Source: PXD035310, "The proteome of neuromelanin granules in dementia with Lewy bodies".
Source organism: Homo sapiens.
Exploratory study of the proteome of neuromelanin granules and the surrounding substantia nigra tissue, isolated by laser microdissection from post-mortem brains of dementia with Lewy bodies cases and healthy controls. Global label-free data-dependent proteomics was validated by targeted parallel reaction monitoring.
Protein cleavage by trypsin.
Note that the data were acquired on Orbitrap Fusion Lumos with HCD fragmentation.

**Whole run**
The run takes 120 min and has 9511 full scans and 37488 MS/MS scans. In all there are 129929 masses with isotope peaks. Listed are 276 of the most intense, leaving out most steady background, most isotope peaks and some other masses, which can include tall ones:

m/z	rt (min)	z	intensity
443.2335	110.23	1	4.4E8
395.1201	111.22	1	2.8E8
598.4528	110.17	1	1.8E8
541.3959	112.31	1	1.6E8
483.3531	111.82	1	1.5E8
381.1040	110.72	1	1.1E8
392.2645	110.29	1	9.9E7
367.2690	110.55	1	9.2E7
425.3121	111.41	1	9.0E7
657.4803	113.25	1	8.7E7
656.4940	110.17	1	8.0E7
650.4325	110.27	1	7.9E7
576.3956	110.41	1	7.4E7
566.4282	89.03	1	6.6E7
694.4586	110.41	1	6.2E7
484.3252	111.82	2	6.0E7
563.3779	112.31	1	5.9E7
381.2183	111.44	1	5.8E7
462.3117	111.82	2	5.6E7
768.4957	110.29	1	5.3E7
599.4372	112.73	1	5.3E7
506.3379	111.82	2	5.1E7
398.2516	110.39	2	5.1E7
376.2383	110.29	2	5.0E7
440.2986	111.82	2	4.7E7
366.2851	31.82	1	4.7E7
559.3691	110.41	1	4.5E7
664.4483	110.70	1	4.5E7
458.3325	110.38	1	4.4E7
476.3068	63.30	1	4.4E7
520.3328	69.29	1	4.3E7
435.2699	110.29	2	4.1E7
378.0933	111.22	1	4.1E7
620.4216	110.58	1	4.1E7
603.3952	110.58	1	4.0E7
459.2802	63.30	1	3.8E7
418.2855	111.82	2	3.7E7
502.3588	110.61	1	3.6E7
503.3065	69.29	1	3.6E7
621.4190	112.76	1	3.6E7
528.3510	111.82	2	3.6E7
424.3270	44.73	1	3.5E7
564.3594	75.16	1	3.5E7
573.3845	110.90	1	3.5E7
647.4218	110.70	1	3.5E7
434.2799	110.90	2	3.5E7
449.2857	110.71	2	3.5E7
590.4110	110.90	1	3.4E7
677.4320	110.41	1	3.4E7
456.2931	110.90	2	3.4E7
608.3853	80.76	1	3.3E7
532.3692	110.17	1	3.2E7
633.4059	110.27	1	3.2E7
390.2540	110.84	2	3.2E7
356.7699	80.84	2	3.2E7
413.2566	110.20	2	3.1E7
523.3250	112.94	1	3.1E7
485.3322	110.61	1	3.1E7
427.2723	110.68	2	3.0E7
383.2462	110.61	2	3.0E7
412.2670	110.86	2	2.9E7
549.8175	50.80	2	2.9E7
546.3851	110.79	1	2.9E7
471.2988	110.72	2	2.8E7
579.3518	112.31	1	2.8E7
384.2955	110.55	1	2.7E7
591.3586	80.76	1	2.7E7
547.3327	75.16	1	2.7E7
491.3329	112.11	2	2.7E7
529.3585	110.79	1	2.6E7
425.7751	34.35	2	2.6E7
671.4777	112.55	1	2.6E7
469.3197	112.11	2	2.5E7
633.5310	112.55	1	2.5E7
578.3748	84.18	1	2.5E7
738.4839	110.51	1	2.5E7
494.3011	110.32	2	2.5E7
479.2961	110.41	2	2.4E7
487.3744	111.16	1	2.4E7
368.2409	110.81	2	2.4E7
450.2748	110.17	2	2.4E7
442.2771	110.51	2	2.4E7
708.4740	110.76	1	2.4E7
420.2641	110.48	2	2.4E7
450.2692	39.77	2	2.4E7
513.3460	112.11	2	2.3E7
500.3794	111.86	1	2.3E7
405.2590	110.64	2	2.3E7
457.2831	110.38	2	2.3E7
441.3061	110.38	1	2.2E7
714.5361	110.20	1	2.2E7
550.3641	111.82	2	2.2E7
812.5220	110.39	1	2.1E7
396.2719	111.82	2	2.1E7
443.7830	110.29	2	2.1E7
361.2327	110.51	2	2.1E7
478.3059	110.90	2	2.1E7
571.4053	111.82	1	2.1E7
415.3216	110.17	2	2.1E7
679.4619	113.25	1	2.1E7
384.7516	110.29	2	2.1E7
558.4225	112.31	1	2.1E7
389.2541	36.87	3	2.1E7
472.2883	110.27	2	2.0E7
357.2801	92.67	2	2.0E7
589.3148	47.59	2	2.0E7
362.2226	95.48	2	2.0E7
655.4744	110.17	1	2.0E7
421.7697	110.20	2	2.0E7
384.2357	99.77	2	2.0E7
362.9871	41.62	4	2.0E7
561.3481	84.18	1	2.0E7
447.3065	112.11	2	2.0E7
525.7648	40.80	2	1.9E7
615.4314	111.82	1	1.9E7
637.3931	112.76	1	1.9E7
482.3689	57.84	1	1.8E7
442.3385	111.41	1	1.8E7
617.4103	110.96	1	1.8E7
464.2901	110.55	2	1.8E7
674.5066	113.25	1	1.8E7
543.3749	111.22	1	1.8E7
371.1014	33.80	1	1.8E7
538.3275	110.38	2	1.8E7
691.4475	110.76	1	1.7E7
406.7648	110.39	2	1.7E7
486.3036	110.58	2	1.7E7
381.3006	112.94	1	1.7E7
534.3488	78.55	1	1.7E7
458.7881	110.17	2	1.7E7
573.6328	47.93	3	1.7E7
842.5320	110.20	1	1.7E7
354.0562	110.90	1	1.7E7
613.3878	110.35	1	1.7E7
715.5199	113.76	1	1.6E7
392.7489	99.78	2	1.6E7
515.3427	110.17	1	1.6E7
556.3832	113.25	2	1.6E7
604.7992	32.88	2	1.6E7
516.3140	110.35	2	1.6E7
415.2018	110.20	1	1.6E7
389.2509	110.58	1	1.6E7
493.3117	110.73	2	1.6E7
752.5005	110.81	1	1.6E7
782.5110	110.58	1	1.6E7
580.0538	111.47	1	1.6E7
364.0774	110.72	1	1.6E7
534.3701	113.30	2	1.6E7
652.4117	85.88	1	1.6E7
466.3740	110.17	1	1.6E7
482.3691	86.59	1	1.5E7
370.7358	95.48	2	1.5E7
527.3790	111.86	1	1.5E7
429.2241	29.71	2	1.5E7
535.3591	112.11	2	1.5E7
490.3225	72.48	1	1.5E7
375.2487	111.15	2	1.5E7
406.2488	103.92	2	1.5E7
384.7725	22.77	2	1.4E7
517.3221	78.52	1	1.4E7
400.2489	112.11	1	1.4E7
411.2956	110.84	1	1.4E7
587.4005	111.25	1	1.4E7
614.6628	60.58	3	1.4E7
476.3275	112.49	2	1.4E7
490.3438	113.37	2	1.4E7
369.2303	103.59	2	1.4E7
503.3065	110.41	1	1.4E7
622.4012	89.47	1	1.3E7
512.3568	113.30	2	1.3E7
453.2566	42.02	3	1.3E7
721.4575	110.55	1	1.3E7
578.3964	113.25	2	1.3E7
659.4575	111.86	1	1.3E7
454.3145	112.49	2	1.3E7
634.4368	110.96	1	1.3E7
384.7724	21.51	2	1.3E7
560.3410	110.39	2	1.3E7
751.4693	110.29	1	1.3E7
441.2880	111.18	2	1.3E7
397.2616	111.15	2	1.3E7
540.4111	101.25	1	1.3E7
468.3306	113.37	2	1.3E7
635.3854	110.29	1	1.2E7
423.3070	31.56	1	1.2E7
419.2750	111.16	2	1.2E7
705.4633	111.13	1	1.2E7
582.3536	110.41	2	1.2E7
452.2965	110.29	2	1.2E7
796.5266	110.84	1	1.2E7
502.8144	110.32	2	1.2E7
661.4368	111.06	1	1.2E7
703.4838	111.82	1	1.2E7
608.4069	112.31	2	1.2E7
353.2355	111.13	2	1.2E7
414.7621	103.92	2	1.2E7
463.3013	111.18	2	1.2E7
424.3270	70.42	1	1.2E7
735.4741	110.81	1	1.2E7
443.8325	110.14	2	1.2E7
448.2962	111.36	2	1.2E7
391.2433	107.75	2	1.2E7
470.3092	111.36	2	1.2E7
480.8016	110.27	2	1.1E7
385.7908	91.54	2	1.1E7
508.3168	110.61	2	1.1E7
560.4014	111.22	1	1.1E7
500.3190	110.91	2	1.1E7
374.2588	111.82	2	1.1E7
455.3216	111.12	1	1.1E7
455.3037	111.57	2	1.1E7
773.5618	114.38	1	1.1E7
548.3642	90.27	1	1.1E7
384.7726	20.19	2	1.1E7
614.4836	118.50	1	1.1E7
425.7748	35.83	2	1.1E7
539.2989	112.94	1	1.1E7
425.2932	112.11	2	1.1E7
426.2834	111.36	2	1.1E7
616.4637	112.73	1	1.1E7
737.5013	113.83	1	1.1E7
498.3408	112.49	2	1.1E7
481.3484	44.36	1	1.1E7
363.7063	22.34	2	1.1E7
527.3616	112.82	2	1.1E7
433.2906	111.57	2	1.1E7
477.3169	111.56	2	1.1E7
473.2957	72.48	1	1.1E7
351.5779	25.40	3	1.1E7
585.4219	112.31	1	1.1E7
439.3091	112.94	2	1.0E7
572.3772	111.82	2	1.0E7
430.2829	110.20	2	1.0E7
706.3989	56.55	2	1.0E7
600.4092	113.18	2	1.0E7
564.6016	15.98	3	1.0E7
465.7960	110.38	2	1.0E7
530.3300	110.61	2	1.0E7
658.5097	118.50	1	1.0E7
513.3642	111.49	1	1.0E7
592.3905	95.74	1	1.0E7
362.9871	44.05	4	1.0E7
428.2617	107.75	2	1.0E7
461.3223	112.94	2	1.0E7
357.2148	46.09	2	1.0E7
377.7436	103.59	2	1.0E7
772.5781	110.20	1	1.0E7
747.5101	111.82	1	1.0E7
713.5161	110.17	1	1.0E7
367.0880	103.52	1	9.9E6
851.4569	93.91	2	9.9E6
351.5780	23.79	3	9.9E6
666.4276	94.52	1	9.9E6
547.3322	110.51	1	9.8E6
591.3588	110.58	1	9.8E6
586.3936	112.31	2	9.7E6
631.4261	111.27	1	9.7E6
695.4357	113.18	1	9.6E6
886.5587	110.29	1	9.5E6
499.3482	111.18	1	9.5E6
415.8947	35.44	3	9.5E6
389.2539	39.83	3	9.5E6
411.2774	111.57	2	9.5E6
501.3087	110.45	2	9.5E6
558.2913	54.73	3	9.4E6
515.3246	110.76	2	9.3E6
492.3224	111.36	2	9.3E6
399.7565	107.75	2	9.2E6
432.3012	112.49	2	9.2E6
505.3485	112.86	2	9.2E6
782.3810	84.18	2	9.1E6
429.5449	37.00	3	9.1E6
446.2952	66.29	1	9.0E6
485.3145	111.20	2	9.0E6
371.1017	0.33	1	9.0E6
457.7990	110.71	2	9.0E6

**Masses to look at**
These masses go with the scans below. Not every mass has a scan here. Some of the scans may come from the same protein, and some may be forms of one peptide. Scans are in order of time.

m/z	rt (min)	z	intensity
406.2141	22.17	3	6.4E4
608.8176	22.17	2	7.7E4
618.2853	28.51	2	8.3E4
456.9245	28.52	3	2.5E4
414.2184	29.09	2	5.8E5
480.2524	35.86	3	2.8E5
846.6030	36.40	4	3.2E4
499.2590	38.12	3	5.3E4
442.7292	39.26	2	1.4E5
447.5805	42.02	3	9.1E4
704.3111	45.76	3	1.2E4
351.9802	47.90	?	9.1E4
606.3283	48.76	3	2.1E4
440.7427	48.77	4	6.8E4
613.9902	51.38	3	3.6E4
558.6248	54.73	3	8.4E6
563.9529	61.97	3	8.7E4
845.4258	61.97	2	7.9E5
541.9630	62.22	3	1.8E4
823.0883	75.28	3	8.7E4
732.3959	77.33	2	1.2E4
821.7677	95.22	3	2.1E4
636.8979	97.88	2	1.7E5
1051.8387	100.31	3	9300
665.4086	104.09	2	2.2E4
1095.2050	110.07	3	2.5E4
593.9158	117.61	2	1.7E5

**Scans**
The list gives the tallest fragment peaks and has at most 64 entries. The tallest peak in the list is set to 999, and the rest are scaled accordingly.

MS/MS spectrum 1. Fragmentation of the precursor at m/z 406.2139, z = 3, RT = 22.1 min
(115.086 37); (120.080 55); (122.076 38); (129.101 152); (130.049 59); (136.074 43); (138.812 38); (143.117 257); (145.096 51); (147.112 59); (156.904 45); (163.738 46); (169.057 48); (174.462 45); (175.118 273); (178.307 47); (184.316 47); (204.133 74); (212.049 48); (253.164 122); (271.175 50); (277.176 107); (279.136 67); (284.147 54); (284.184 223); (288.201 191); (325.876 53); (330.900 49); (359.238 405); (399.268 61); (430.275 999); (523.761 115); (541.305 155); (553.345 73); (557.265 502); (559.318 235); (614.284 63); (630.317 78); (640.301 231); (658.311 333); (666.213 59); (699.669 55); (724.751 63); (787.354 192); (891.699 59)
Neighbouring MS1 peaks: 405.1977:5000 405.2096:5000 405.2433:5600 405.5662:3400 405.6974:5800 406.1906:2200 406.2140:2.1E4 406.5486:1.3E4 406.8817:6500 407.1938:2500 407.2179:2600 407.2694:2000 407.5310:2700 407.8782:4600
Fragment assignments: y1 175.12 | y2 288.20 | y3 359.24 | y4 430.28 | y5 559.32 | y9(2+) 523.76 | b4 557.27 | b4(2+) 279.14 | b5 658.31 | b6 787.35 | y2-NH3 271.18 | y5-H2O 541.31 | b5-H2O 640.30 | a1 143.12 | a5 630.32
Shortlist:
#1 [+57.0215]-LRDDTEAAIR, fairly high
From: Neurofilament medium polypeptide (NEFM, P07197)

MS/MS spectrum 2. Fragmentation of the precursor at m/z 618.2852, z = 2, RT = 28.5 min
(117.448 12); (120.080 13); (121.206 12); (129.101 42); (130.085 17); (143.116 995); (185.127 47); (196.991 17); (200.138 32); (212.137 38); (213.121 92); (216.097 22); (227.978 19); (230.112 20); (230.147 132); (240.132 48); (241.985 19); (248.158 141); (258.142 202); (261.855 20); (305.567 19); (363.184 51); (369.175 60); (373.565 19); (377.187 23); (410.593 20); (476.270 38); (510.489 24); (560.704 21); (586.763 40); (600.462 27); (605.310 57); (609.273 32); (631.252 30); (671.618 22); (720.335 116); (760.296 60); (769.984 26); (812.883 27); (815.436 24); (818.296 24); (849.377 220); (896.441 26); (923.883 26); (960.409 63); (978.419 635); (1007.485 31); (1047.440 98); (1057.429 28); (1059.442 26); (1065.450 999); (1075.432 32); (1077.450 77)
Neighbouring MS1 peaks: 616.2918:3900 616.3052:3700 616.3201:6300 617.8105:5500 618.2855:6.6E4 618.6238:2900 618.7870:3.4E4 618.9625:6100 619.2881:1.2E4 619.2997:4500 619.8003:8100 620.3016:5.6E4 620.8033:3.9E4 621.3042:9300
Fragment assignments: y2 248.16 | y3 363.18 | y4 476.27 | y5 605.31 | y6 720.34 | y7 849.38 | y8 978.42 | y9 1065.45 | b2 258.14 | b5 631.25 | b6 760.30 | y1-H2O 129.10 | y1-NH3 130.09 | y8-H2O 960.41 | y9-H2O 1047.44 | b2-H2O 240.13 | b3-H2O 369.18 | a1 143.12 | a2 230.15 | p-H2O(2+) 609.27
Shortlist:
#1 [+57.0215]-ISEEDELDTK, medium
From: Astrocytic phosphoprotein PEA-15 (PEA15, Q15121), if the peptide is right

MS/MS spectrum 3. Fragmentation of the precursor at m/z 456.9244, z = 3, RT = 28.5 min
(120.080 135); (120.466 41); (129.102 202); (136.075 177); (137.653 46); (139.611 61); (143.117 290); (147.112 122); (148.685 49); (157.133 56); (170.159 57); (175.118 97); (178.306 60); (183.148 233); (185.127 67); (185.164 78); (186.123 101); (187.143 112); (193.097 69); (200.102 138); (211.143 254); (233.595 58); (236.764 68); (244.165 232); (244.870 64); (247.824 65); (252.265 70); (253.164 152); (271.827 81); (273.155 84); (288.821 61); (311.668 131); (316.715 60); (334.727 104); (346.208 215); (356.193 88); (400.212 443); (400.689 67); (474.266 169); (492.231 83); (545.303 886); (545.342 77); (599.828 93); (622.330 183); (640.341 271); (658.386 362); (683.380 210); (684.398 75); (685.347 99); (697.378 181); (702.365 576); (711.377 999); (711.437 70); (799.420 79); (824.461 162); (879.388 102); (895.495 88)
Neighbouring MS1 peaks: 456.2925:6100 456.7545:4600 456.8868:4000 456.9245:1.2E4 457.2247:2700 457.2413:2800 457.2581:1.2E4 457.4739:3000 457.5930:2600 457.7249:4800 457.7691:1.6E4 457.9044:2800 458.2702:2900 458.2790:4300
Fragment assignments: y1 147.11 | y3 346.21 | y4 474.27 | y5 545.30 | y5(2+) 273.16 | y6 658.39 | y11(2+) 599.83 | b5 640.34 | b6 711.38 | b6(2+) 356.19 | b7 824.46 | b8 895.50 | y1-H2O 129.10 | b5-H2O 622.33 | b5-H2O(2+) 311.67 | a1 143.12 | a6 683.38 | internal AL-CO 157.13 | internal AL 185.13 | internal AQ 200.10
Shortlist:
#1 [+57.0215]-LRPESALAQAQK, low
#2 LRPE[+57.0215]SALAQAQK, very low
Positional isomers that this scan does not fully resolve.
From: Mitochondrial import receptor subunit TOM70 (TOMM70, O94826), if the peptide is right

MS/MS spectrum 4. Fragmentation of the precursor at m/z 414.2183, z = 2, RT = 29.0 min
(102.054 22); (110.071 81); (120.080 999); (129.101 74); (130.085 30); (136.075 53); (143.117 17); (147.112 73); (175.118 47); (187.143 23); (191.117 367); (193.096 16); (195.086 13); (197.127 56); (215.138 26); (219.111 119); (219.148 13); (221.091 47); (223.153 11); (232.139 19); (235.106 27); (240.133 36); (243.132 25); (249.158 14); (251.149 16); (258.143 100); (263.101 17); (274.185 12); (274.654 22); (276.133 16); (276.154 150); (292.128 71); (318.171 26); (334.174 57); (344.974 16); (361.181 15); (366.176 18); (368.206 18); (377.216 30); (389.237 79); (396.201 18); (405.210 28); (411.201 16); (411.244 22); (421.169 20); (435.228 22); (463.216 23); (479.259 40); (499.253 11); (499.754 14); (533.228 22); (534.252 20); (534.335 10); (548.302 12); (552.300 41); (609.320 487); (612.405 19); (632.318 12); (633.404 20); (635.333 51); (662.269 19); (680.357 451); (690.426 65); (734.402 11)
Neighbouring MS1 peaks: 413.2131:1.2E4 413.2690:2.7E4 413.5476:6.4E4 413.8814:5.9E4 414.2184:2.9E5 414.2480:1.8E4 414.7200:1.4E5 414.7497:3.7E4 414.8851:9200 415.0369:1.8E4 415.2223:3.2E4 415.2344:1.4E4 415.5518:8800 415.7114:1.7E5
Fragment assignments: y1 147.11 | y2 276.15 | y3 389.24 | y4 552.30 | y5 609.32 | y6 680.36 | b2 219.11 | b3 276.13 | y1-H2O 129.10 | y1-NH3 130.09 | y2-H2O 258.14 | a2 191.12 | p-H2O(2+) 405.21 | internal GY-CO 193.10 | internal IE-CO 215.14 | internal GY 221.09 | internal IE 243.13 | internal AGY 292.13 | internal GYI 334.17 | internal GYIE 463.22 | immonium E 102.05 | immonium F 120.08 | immonium Y 136.08
Shortlist:
#1 FAGYIEK, high
From: Neurofilament medium polypeptide (NEFM, P07197)
Probable second peptide in the scan: HIDLVEGDEGR/3 at m/z 413.87, with y1 175.12 | y2 232.14 | b2 251.15 | y3 361.18 | b3 366.18 | b4 479.26 | y5 533.23 | y6 662.27

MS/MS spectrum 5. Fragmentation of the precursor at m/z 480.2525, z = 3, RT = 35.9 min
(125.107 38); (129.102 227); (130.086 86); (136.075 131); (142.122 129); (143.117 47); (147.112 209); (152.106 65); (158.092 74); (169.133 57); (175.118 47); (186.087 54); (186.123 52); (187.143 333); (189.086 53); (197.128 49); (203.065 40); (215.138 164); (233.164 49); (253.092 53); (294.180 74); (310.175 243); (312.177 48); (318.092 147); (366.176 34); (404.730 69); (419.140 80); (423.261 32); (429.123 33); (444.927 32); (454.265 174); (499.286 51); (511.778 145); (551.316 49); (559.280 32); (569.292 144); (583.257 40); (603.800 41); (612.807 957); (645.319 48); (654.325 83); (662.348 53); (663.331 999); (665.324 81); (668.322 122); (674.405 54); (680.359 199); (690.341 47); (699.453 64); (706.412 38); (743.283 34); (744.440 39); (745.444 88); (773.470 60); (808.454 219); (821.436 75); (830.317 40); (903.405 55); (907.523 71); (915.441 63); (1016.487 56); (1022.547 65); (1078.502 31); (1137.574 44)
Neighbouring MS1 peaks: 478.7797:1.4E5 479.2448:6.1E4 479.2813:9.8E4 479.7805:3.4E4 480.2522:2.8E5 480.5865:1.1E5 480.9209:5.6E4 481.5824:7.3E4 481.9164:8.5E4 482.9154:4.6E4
Fragment assignments: y1 147.11 | y2 310.18 | y3 423.26 | y4 551.32 | y5 680.36 | y6 808.45 | y6(2+) 404.73 | y7 907.52 | y7(2+) 454.27 | y8 1022.55 | y8(2+) 511.78 | y9 1137.57 | y9(2+) 569.29 | y10(2+) 612.81 | y11(2+) 663.33 | b2 215.14 | b9 1016.49 | y1-H2O 129.10 | y1-NH3 130.09 | y5-H2O 662.35 | y10-H2O(2+) 603.80 | y11-H2O(2+) 654.33 | b2-H2O 197.13 | a2 187.14 | internal TS 189.09 | internal SD 203.07 | internal SDD 318.09 | internal TSDD 419.14 | internal KEQI 499.29 | immonium Y 136.08
Shortlist:
#1 LTSDDVKEQIYK, high
From: Small ribosomal subunit protein uS15 (RPS13, P62277)
Probable second peptide in the scan: HDIIGEFK/2 at m/z 479.75, with b2 253.09 | y2 294.18 | b3 366.18 | b6 665.32 | y6 706.41 | y7 821.44

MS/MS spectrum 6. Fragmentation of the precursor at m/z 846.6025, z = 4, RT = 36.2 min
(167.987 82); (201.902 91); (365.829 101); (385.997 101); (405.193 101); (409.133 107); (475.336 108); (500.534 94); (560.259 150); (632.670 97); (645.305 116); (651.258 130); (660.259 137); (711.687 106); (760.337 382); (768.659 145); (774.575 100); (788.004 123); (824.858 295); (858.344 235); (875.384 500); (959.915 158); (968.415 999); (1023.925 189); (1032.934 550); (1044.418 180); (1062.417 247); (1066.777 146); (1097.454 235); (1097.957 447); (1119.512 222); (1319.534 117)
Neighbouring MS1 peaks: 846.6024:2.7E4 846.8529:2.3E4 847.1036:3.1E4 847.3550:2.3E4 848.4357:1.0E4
Fragment assignments: y3 405.19 | y10 1119.51 | y10(2+) 560.26 | y14(2+) 760.34 | y15(2+) 824.86 | y16(2+) 875.38 | y18(2+) 968.42 | y19(2+) 1032.93 | y20(2+) 1097.45 | b10 1062.42 | b12(2+) 660.26 | y19-H2O(2+) 1023.93 | b8-H2O 858.34 | b12-H2O(2+) 651.26 | y20(2+)+i 1097.96
Shortlist:
#1 EGSSEKEEGEQEEGETEAEAEGEEAEAKEEK, fairly high
From: Neurofilament medium polypeptide (NEFM, P07197)

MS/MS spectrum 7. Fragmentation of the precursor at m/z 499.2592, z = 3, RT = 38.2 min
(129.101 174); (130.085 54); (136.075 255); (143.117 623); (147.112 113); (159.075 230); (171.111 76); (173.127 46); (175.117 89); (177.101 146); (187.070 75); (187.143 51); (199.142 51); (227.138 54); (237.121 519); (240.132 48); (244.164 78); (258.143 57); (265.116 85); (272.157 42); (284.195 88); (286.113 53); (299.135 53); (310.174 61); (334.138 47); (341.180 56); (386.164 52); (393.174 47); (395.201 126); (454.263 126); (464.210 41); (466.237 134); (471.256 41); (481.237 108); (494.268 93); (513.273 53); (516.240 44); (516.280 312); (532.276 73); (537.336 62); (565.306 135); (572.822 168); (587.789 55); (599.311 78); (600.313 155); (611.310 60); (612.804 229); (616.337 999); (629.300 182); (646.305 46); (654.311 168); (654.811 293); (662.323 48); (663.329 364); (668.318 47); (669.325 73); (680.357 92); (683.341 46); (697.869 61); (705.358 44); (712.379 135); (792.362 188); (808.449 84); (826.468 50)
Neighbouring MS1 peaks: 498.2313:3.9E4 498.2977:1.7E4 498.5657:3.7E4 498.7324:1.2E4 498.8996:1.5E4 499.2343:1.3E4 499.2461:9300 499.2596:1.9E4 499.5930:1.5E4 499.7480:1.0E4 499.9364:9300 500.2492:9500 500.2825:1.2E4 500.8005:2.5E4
Against scan 5, this peptide measures about 57.02 Da heavier. Recurring here: scan 5's y1, y2, y5, y6, y7(2+), y10(2+) and y11(2+). Shifted by that mass: scan 5's b2 to 272.16.
Fragment assignments: y1 147.11 | y2 310.17 | y5 680.36 | y6 808.45 | y7(2+) 454.26 | y10(2+) 612.80 | y11(2+) 663.33 | b1 171.11 | b2 272.16 | y1-H2O 129.10 | y1-NH3 130.09 | y11-NH3(2+) 654.81 | b3-H2O 341.18 | a1 143.12 | a2 244.16 | immonium Y 136.08
Shortlist:
#1 [+57.0215]-LTSDDVKEQIYK, fairly high
From: Small ribosomal subunit protein uS15 (RPS13, P62277)

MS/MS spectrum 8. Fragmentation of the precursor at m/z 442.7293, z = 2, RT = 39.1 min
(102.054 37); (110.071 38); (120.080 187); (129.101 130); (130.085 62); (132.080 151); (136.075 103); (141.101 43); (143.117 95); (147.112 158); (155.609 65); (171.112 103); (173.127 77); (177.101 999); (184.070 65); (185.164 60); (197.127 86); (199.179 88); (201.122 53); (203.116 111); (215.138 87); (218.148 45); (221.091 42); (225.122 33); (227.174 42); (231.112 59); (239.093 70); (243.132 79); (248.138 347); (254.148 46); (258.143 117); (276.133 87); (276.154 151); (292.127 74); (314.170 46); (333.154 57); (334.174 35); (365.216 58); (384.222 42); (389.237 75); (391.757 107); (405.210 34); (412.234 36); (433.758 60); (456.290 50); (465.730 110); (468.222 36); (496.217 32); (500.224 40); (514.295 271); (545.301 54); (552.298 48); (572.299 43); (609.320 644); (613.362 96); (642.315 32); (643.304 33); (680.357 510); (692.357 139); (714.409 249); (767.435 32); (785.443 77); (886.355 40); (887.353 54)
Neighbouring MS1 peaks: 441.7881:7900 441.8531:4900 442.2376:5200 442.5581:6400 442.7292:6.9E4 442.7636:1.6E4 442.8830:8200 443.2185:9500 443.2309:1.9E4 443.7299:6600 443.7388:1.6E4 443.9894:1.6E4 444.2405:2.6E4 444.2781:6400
Against scan 4, this peptide measures about 57.02 Da heavier. The peaks in common include scan 4's y1, y2, y3, y4, y5 and y6. Shifted by that mass: that scan's b2 to 276.13, b3 to 333.15.
Fragment assignments: y1 147.11 | y2 276.15 | y3 389.24 | y4 552.30 | y5 609.32 | y6 680.36 | b2 276.13 | b3 333.15 | b4 496.22 | y1-H2O 129.10 | y1-NH3 130.09 | y2-H2O 258.14 | a1 177.10 | a2 248.14 | a4 468.22 | internal IE-CO 215.14 | internal GY 221.09 | internal IE-H2O 225.12 | internal IE 243.13 | internal AGY 292.13 | internal GYI 334.17 | internal AGYI 405.21 | immonium E 102.05 | immonium F 120.08 | immonium Y 136.08
Shortlist:
#1 [+57.0215]-FAGYIEK, fairly high
From: Neurofilament medium polypeptide (NEFM, P07197)

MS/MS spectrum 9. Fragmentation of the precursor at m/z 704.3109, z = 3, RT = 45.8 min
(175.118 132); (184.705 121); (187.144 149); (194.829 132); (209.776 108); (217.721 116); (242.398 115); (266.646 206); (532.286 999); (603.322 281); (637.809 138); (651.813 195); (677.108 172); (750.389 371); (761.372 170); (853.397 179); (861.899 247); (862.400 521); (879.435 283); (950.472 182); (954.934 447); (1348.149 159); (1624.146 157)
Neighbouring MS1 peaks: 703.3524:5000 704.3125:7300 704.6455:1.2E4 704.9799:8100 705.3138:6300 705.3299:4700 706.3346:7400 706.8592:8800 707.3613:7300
Fragment assignments: y1 175.12 | y4 532.29 | y4(2+) 266.65 | y5 603.32 | y6 750.39 | y7 879.44 | y8 950.47 | y15(2+) 861.90 | y17(2+) 954.93 | y7-NH3 862.40 | y15-NH3(2+) 853.40
Shortlist:
#1 SDGESDSPEKEAEFAPYPR, fairly high
From: Amyloid-beta A4 precursor protein-binding family A member 1 (APBA1, Q02410)

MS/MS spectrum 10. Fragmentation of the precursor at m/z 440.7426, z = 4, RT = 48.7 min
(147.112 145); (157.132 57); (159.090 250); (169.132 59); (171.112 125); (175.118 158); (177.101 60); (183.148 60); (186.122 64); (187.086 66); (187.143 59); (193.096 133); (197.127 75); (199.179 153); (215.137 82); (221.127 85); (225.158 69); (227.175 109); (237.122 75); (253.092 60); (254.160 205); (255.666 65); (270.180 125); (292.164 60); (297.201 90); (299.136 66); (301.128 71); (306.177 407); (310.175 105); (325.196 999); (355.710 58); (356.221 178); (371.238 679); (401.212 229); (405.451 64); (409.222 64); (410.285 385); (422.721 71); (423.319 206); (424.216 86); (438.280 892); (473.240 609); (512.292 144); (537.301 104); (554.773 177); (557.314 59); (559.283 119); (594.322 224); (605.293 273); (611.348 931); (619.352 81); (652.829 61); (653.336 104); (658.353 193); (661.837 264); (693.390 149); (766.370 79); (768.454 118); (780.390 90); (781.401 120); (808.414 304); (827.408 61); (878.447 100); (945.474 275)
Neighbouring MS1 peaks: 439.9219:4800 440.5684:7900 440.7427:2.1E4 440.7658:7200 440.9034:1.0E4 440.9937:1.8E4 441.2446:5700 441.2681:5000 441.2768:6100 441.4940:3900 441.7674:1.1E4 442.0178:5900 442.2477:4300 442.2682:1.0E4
Fragment assignments: y1 147.11 | y2 310.18 | y3 424.22 | y4 537.30 | y5 594.32 | y6 693.39 | y7 808.41 | y8 945.47 | y8(2+) 473.24 | y9(2+) 554.77 | y10(2+) 605.29 | y11(2+) 661.84 | b2 254.16 | b3 325.20 | b4 438.28 | y2-H2O 292.16 | y11-H2O(2+) 652.83 | a3 297.20 | a4 410.29 | internal GL 171.11 | internal LT-CO 187.14 | internal LT-H2O 197.13 | internal IL-CO 199.18 | internal LT 215.14 | internal IL 227.18 | internal HD 253.09 | internal VGL 270.18 | internal YH 301.13
Shortlist:
#1 RPAILTYHDVGLNYK, high
From: Protein NDRG2 (NDRG2, Q9UN36)

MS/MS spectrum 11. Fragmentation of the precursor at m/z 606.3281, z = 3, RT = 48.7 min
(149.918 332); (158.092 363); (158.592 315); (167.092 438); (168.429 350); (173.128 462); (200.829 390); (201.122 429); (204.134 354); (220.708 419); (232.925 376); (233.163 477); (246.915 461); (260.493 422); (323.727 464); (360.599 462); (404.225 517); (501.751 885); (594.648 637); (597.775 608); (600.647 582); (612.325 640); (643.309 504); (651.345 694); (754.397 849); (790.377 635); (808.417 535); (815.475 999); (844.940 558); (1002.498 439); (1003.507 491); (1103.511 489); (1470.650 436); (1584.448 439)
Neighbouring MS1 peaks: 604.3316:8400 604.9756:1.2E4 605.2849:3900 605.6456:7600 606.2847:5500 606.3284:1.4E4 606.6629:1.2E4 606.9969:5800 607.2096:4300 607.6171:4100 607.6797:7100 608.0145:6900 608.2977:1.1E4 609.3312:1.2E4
Fragment assignments: y7 808.42 | y8 1002.50 | y8(2+) 501.75 | b7 815.48 | b10(2+) 612.33 | b13(2+) 754.40 | p-NH3(3+) 600.65 | y8+i 1003.51
Shortlist:
#1 RPAILTYH[+57.0215]DVGLNYK, very low
#2 RPAILTYHDVGLNYK[+57.0215], very low
Positional isomers that this scan does not fully resolve.
From: Protein NDRG2 (NDRG2, Q9UN36), if the peptide is right

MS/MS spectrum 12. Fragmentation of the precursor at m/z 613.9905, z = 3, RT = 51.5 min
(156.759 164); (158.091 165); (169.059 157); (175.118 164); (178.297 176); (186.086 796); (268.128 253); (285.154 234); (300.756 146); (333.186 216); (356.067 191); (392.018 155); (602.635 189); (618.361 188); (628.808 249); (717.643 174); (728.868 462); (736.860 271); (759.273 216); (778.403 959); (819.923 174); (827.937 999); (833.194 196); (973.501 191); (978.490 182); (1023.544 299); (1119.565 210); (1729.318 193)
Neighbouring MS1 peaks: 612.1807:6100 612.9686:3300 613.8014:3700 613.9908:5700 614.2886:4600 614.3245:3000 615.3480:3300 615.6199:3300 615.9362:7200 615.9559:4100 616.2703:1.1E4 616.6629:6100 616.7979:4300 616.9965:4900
Fragment assignments: y1 175.12 | y3 333.19 | y10 1119.57 | y11(2+) 628.81 | y13(2+) 728.87 | y14(2+) 778.40 | y15(2+) 827.94 | b2 186.09 | b3 285.15 | b2-NH3 169.06 | b3-NH3 268.13 | a2 158.09
Shortlist:
#1 GQVVTVHLQTSLEN[+0.9840]GTR, fairly high
From: Peptidyl-prolyl cis-trans isomerase FKBP8 (FKBP8, Q14318)

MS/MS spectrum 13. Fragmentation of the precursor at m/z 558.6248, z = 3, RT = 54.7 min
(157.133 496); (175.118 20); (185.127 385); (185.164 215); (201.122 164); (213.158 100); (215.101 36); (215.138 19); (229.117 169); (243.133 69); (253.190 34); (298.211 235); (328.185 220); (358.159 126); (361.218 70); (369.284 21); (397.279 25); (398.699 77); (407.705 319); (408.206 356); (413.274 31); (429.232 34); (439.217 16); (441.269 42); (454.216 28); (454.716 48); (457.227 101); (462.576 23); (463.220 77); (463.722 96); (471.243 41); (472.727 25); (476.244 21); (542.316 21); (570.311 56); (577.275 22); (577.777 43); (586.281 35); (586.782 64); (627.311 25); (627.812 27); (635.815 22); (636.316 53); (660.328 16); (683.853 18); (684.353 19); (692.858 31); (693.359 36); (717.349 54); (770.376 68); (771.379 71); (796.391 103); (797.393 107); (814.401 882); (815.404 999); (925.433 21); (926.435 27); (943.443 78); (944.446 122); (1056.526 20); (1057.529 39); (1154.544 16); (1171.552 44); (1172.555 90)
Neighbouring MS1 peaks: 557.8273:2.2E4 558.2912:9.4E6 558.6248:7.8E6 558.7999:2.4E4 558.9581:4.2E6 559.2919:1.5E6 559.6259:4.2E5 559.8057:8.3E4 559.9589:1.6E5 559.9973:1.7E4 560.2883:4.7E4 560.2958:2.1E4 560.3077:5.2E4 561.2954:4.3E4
Fragment assignments: y1 175.12 | b2 213.16 | b4 457.23 | b8 943.44 | b9 1056.53 | b4-H2O 439.22 | b8-H2O 925.43 | b8-H2O(2+) 463.22 | a2 185.16 | a4 429.23 | internal IED 358.16
Shortlist:
#1 VIEDRDSQLRSQ[+0.9840]AR, low
From: Nuclear pore complex protein Nup93 (NUP93, Q8N1F7), if the peptide is right

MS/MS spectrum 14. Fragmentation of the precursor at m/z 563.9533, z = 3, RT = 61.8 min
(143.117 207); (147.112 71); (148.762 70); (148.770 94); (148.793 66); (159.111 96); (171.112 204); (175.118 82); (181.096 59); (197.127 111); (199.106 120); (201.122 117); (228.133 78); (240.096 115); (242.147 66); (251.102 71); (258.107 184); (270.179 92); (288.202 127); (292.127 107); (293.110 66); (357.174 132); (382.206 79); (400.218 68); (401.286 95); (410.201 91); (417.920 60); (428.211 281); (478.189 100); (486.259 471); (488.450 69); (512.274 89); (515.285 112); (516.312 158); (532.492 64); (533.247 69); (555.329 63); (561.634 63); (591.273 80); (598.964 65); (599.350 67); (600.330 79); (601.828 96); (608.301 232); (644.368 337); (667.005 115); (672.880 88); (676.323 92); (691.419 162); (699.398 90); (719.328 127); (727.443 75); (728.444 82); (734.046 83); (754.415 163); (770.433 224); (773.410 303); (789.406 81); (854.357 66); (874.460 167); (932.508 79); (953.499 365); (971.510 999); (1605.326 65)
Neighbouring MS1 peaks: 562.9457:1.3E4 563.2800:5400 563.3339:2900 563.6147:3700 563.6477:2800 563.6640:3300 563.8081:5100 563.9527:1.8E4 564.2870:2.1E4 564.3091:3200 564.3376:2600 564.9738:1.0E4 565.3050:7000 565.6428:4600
Fragment assignments: y1 175.12 | y2 288.20 | y3 401.29 | y4 516.31 | y5 644.37 | y6 773.41 | y7 874.46 | y8 971.51 | y8(2+) 486.26 | b2 171.11 | b3 242.15 | b5 428.21 | b6 591.27 | b7 719.33 | y8-H2O 953.50 | b5-H2O 410.20 | a2 143.12 | a5 400.22 | internal PT-H2O 181.10 | internal PT 199.11 | internal EQ-H2O 240.10 | internal EQ 258.11 | internal YQ 292.13 | internal QDI 357.17 | internal ADYQ 478.19
Shortlist:
#1 IGAADYQPTEQDILR, high
From: Guanine nucleotide-binding protein G(o) subunit alpha (GNAO1, P09471)

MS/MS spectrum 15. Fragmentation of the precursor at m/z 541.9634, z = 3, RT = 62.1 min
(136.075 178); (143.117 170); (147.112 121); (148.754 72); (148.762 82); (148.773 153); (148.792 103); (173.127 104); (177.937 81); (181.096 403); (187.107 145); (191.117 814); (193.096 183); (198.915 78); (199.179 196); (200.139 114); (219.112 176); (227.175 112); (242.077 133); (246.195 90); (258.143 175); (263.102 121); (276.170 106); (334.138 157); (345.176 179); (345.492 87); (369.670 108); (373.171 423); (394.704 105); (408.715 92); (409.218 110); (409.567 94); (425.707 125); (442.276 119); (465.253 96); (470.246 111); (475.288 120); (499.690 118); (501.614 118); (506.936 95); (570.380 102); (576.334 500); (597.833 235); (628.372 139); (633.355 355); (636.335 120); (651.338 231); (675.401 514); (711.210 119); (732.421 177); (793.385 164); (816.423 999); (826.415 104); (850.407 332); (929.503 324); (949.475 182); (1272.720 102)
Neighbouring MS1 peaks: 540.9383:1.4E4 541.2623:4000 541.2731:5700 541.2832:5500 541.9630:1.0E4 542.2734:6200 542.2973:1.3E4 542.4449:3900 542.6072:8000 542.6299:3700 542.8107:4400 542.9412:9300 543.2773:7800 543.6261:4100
Fragment assignments: y1 147.11 | y4 475.29 | y5 576.33 | y6 675.40 | b2 276.17 | b7 850.41 | b7(2+) 425.71 | b8 949.48 | y8-NH3(2+) 465.25 | internal TD[+57.0215]V 373.17
Shortlist:
#1 FKGPFTD[+57.0215]VVTTNLK, low
#2 [+57.0215]-FKGPFTDVVTTNLK, very low
Positional isomers that this scan does not fully resolve.
From: Vesicle-associated membrane protein-associated protein A (VAPA, Q9P0L0), if the peptide is right

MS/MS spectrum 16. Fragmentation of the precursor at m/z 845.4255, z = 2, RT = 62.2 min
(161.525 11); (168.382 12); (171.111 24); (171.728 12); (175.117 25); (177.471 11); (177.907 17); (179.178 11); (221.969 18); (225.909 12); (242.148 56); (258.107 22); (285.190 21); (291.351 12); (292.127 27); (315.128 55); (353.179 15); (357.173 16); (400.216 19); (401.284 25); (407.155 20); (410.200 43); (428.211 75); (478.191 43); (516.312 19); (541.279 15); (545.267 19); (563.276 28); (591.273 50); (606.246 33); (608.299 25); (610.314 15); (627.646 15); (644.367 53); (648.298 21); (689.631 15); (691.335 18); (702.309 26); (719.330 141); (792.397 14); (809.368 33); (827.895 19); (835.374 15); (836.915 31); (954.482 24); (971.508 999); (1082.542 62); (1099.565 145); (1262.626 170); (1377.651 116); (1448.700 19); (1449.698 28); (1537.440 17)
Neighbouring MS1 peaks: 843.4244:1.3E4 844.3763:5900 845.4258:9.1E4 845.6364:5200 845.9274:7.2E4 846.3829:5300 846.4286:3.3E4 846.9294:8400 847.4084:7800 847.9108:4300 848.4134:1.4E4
Same neutral mass as scan 14, in a different charge state and at about the same time. Shared peaks include scan 14's b5, b6, b7, y1, y3, y4, y5 and y8.
Fragment assignments: y1 175.12 | y3 401.28 | y4 516.31 | y5 644.37 | y8 971.51 | y9 1099.57 | y10 1262.63 | y11 1377.65 | y12 1448.70 | b2 171.11 | b3 242.15 | b5 428.21 | b6 591.27 | b7 719.33 | y8-NH3 954.48 | y9-NH3 1082.54 | y9-H2O(2+) 541.28 | b5-H2O 410.20 | b7-NH3 702.31 | a5 400.22 | a6 563.28 | a7 691.34 | internal EQ 258.11 | internal YQ 292.13 | internal GAAD 315.13 | internal QDI 357.17 | internal DYQ 407.16 | internal ADYQ 478.19 | y12+i 1449.70
Shortlist:
#1 IGAADYQPTEQDILR, high
From: Guanine nucleotide-binding protein G(o) subunit alpha (GNAO1, P09471)

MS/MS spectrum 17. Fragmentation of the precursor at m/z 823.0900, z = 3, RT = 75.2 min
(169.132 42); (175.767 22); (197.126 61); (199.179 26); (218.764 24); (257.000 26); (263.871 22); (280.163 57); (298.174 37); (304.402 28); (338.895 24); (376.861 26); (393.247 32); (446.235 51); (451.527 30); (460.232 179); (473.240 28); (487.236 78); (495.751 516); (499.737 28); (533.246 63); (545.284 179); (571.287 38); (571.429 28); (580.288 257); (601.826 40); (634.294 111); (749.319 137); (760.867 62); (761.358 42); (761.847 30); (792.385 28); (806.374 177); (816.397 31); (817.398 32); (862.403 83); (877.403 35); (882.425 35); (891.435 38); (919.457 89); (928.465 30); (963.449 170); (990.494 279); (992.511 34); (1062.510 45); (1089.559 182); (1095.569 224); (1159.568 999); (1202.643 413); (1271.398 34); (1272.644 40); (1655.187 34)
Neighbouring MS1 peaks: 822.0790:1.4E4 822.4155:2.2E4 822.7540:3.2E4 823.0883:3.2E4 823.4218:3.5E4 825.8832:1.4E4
Fragment assignments: y7 877.40 | y8 990.49 | y8(2+) 495.75 | y9 1089.56 | y9(2+) 545.28 | y10 1202.64 | y10(2+) 601.83 | y8-NH3(2+) 487.24 | p-NH3(3+) 817.40 | internal SLP-H2O 280.16 | internal SLP 298.17
Shortlist:
#1 ALAEEPQNSLPDIVIWMLQGDK, low
From: Dysferlin (DYSF, O75923), if the peptide is right

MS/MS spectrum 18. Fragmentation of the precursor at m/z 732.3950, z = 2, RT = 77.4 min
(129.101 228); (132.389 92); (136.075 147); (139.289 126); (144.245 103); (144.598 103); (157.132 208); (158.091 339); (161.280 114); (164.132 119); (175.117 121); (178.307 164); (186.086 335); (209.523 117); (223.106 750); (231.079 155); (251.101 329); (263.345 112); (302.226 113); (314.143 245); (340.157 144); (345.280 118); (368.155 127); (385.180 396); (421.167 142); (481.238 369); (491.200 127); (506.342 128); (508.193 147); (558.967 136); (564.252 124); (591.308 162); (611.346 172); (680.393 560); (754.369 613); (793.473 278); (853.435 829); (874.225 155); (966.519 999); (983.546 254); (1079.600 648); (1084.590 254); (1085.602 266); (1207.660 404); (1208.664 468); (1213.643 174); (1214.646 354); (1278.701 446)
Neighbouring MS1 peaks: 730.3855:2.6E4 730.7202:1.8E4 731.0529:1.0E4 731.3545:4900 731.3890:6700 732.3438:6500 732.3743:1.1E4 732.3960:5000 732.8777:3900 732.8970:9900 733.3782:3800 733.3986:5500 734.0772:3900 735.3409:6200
Fragment assignments: y1 175.12 | y5 591.31 | y6 754.37 | y7 853.44 | y8 966.52 | y9 1079.60 | y11 1207.66 | y12 1278.70 | b2 186.09 | b4 314.14 | b5 385.18 | b7 611.35 | a2 158.09 | immonium Y 136.08 | y11+i 1208.66
Shortlist:
#1 [+57.0215]-GAAGALLVYDITSR, low
From: Ras-related protein Rab-4B (RAB4B, P61018) (or a close relative), if the peptide is right

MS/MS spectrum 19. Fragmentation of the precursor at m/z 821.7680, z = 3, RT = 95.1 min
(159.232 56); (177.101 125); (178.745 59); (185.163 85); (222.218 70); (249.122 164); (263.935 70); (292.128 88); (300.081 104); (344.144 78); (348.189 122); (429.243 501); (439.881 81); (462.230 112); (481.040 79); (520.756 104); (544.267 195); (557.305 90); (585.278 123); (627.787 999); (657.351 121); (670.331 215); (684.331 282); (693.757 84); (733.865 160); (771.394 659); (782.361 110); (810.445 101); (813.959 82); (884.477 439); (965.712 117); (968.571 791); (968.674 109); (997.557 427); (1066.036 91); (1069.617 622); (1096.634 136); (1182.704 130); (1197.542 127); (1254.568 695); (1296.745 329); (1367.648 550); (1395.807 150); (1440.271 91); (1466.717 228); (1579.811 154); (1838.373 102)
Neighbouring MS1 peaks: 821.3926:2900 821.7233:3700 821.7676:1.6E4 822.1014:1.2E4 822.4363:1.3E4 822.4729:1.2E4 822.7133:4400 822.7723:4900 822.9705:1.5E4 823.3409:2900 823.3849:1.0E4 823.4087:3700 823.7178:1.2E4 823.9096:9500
Fragment assignments: y4 429.24 | y5 544.27 | y6 657.35 | y7 771.39 | y8 884.48 | y9 997.56 | y10 1096.63 | b3 348.19 | b4 462.23 | b10 1197.54 | b11 1254.57 | b11(2+) 627.79 | b12 1367.65 | b12(2+) 684.33 | b13 1466.72 | b13(2+) 733.87 | b14 1579.81
Shortlist:
#1 YALNH[+57.0215]PDTVEGLVLINIDPNAK, very low
#2 YALNHPD[+57.0215]TVEGLVLINIDPNAK, very low
#3 [+57.0215]-YALNHPDTVEGLVLINIDPNAK, very low
#4 YALNHPDTVE[+57.0215]GLVLINIDPNAK, very low
Positional isomers that this scan does not fully resolve.
From: Protein NDRG2 (NDRG2, Q9UN36), if the peptide is right

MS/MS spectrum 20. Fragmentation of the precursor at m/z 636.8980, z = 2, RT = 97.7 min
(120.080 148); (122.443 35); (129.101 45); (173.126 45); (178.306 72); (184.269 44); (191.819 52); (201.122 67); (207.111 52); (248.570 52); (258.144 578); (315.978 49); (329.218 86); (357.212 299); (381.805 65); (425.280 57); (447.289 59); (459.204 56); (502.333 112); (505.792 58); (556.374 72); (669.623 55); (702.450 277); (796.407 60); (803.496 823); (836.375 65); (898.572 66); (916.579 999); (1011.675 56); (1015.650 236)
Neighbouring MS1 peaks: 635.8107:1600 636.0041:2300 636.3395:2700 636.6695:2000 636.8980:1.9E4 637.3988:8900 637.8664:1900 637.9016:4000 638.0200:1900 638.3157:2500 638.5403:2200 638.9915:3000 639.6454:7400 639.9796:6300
Fragment assignments: y4 502.33 | y6 702.45 | y7 803.50 | y8 916.58 | y9 1015.65 | b3 258.14 | b4 357.21 | y8-H2O 898.57 | a4 329.22 | internal SI-CO 173.13 | internal SI 201.12
Shortlist:
#1 SGLVLTSILTLR, fairly high
From: Myelin-associated glycoprotein (MAG, P20916)

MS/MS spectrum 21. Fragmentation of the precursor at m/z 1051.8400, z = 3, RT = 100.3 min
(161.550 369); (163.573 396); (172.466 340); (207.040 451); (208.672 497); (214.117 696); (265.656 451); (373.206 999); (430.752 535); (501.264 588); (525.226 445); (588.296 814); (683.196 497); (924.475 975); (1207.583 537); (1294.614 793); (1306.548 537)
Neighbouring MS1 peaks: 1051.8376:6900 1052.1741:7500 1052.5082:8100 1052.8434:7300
Fragment assignments: y3 373.21 | y5 501.26 | y6 588.30 | y11 1207.58 | y12 1294.61 | y17(2+) 924.48 | b2 214.12 | b13 1306.55
Shortlist:
#1 NVTESPSFSAGDNPPVLFSSDFR[+0.9840]ISGAPEK, low
From: Myelin-associated glycoprotein (MAG, P20916), if the peptide is right

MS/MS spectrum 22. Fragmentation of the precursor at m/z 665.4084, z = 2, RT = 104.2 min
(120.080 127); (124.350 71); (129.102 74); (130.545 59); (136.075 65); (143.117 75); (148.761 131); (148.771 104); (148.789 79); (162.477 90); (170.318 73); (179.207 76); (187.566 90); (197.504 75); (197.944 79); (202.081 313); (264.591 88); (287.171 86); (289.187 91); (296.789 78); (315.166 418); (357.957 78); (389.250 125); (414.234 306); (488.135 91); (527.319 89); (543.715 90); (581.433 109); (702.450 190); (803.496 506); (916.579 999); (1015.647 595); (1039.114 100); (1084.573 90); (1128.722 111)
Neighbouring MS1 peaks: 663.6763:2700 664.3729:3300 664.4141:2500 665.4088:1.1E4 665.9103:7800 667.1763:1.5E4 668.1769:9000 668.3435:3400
Compared with scan 20, this peptide measures about 57.02 Da heavier. Recurring here: that scan's y6, y7, y8 and y9. Moved by the same mass: that scan's b3 to 315.17, b4 to 414.23.
Fragment assignments: y3 389.25 | y6 702.45 | y7 803.50 | y8 916.58 | y9 1015.65 | y10 1128.72 | b2 202.08 | b3 315.17 | b4 414.23 | b5 527.32 | a3 287.17
Shortlist:
#1 [+57.0215]-SGLVLTSILTLR, medium
From: Myelin-associated glycoprotein (MAG, P20916), if the peptide is right

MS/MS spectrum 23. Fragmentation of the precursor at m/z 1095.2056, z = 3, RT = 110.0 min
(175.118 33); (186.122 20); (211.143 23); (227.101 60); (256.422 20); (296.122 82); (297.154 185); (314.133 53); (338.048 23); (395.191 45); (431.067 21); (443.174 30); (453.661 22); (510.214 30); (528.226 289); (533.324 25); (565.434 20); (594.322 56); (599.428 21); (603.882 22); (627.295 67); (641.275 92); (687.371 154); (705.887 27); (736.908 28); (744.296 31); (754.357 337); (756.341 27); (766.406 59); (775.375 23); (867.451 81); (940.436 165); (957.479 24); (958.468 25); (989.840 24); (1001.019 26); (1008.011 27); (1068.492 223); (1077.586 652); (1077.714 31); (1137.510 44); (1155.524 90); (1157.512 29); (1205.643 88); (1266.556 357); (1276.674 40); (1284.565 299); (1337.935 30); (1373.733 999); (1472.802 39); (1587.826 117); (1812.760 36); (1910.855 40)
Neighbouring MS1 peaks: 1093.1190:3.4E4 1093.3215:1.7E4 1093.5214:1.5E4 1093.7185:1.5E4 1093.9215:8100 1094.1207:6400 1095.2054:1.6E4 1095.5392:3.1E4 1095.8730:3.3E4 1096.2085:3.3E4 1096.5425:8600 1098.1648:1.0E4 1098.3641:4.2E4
Fragment assignments: y1 175.12 | y6 766.41 | y7 867.45 | y9 1077.59 | y10 1205.64 | y11 1276.67 | y12 1373.73 | y12(2+) 687.37 | y13 1472.80 | y13(2+) 736.91 | y14 1587.83 | b5 641.28 | b6 754.36 | b7 940.44 | b8 1068.49 | b9 1155.52 | b10 1284.57 | b16 1910.86 | y10-H2O(2+) 594.32 | b9-H2O 1137.51 | b10-H2O 1266.56 | internal PI 211.14 | internal PE 227.10 | internal SEP-H2O 296.12 | internal PAQ 297.15 | internal SEP 314.13 | internal SEPE 443.17 | internal PESVD 528.23 | internal PESVDV 627.30
Shortlist:
#1 [+57.0215]-IPEDEIWQSEPESVDVPAQPITTTFLER, low
#2 IPED[+57.0215]EIWQSEPESVDVPAQPITTTFLER, very low
#3 IPE[+57.0215]DEIWQSEPESVDVPAQPITTTFLER, very low
#4 IPEDE[+57.0215]IWQSEPESVDVPAQPITTTFLER, very low
Positional isomers that this scan does not fully resolve.
From: Amine oxidase [flavin-containing] B (MAOB, P27338), if the peptide is right

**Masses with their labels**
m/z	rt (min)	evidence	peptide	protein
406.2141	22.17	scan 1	[+57.0215]-LRDDTEAAIR	NEFM
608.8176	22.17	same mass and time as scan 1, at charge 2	[+57.0215]-LRDDTEAAIR	NEFM
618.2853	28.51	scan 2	[+57.0215]-ISEEDELDTK (uncertain)	PEA15, if the peptide is right
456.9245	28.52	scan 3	[+57.0215]-LRPESALAQAQK (uncertain)	TOMM70, if the peptide is right
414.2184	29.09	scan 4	FAGYIEK	NEFM
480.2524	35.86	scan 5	LTSDDVKEQIYK	RPS13
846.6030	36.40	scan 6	EGSSEKEEGEQEEGETEAEAEGEEAEAKEEK	NEFM
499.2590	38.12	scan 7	[+57.0215]-LTSDDVKEQIYK	RPS13
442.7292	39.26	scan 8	[+57.0215]-FAGYIEK	NEFM
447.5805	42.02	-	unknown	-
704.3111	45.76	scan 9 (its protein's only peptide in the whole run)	SDGESDSPEKEAEFAPYPR	APBA1 (rests on one peptide)
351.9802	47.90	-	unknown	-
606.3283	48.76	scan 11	RPAILTYH[+57.0215]DVGLNYK (only a guess)	NDRG2, if the peptide is right
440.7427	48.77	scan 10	RPAILTYHDVGLNYK	NDRG2
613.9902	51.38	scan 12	GQVVTVHLQTSLEN[+0.9840]GTR	FKBP8
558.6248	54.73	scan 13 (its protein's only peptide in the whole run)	VIEDRDSQLRSQ[+0.9840]AR (only a guess)	NUP93, if the peptide is right (rests on one peptide)
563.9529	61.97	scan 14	IGAADYQPTEQDILR	GNAO1
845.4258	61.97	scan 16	IGAADYQPTEQDILR	GNAO1
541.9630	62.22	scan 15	FKGPFTD[+57.0215]VVTTNLK (only a guess)	VAPA, if the peptide is right
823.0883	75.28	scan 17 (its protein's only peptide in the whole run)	ALAEEPQNSLPDIVIWMLQGDK (uncertain)	DYSF, if the peptide is right (rests on one peptide)
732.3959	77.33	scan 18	[+57.0215]-GAAGALLVYDITSR (uncertain)	RAB4B (or a close relative), if the peptide is right
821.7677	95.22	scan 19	YALNH[+57.0215]PDTVEGLVLINIDPNAK (only a guess)	NDRG2, if the peptide is right
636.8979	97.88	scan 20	SGLVLTSILTLR	MAG
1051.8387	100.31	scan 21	NVTESPSFSAGDNPPVLFSSDFR[+0.9840]ISGAPEK (only a guess)	MAG, if the peptide is right
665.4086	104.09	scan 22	[+57.0215]-SGLVLTSILTLR (uncertain)	MAG, if the peptide is right
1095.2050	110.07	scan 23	[+57.0215]-IPEDEIWQSEPESVDVPAQPITTTFLER (only a guess)	MAOB, if the peptide is right
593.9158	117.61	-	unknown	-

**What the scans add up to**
- Scans 1, 4, 6 and 8: 3 peptides of Neurofilament medium polypeptide (NEFM, P07197). These scans cover residues 112-118, 195-204 and 556-586 of its 916 residues.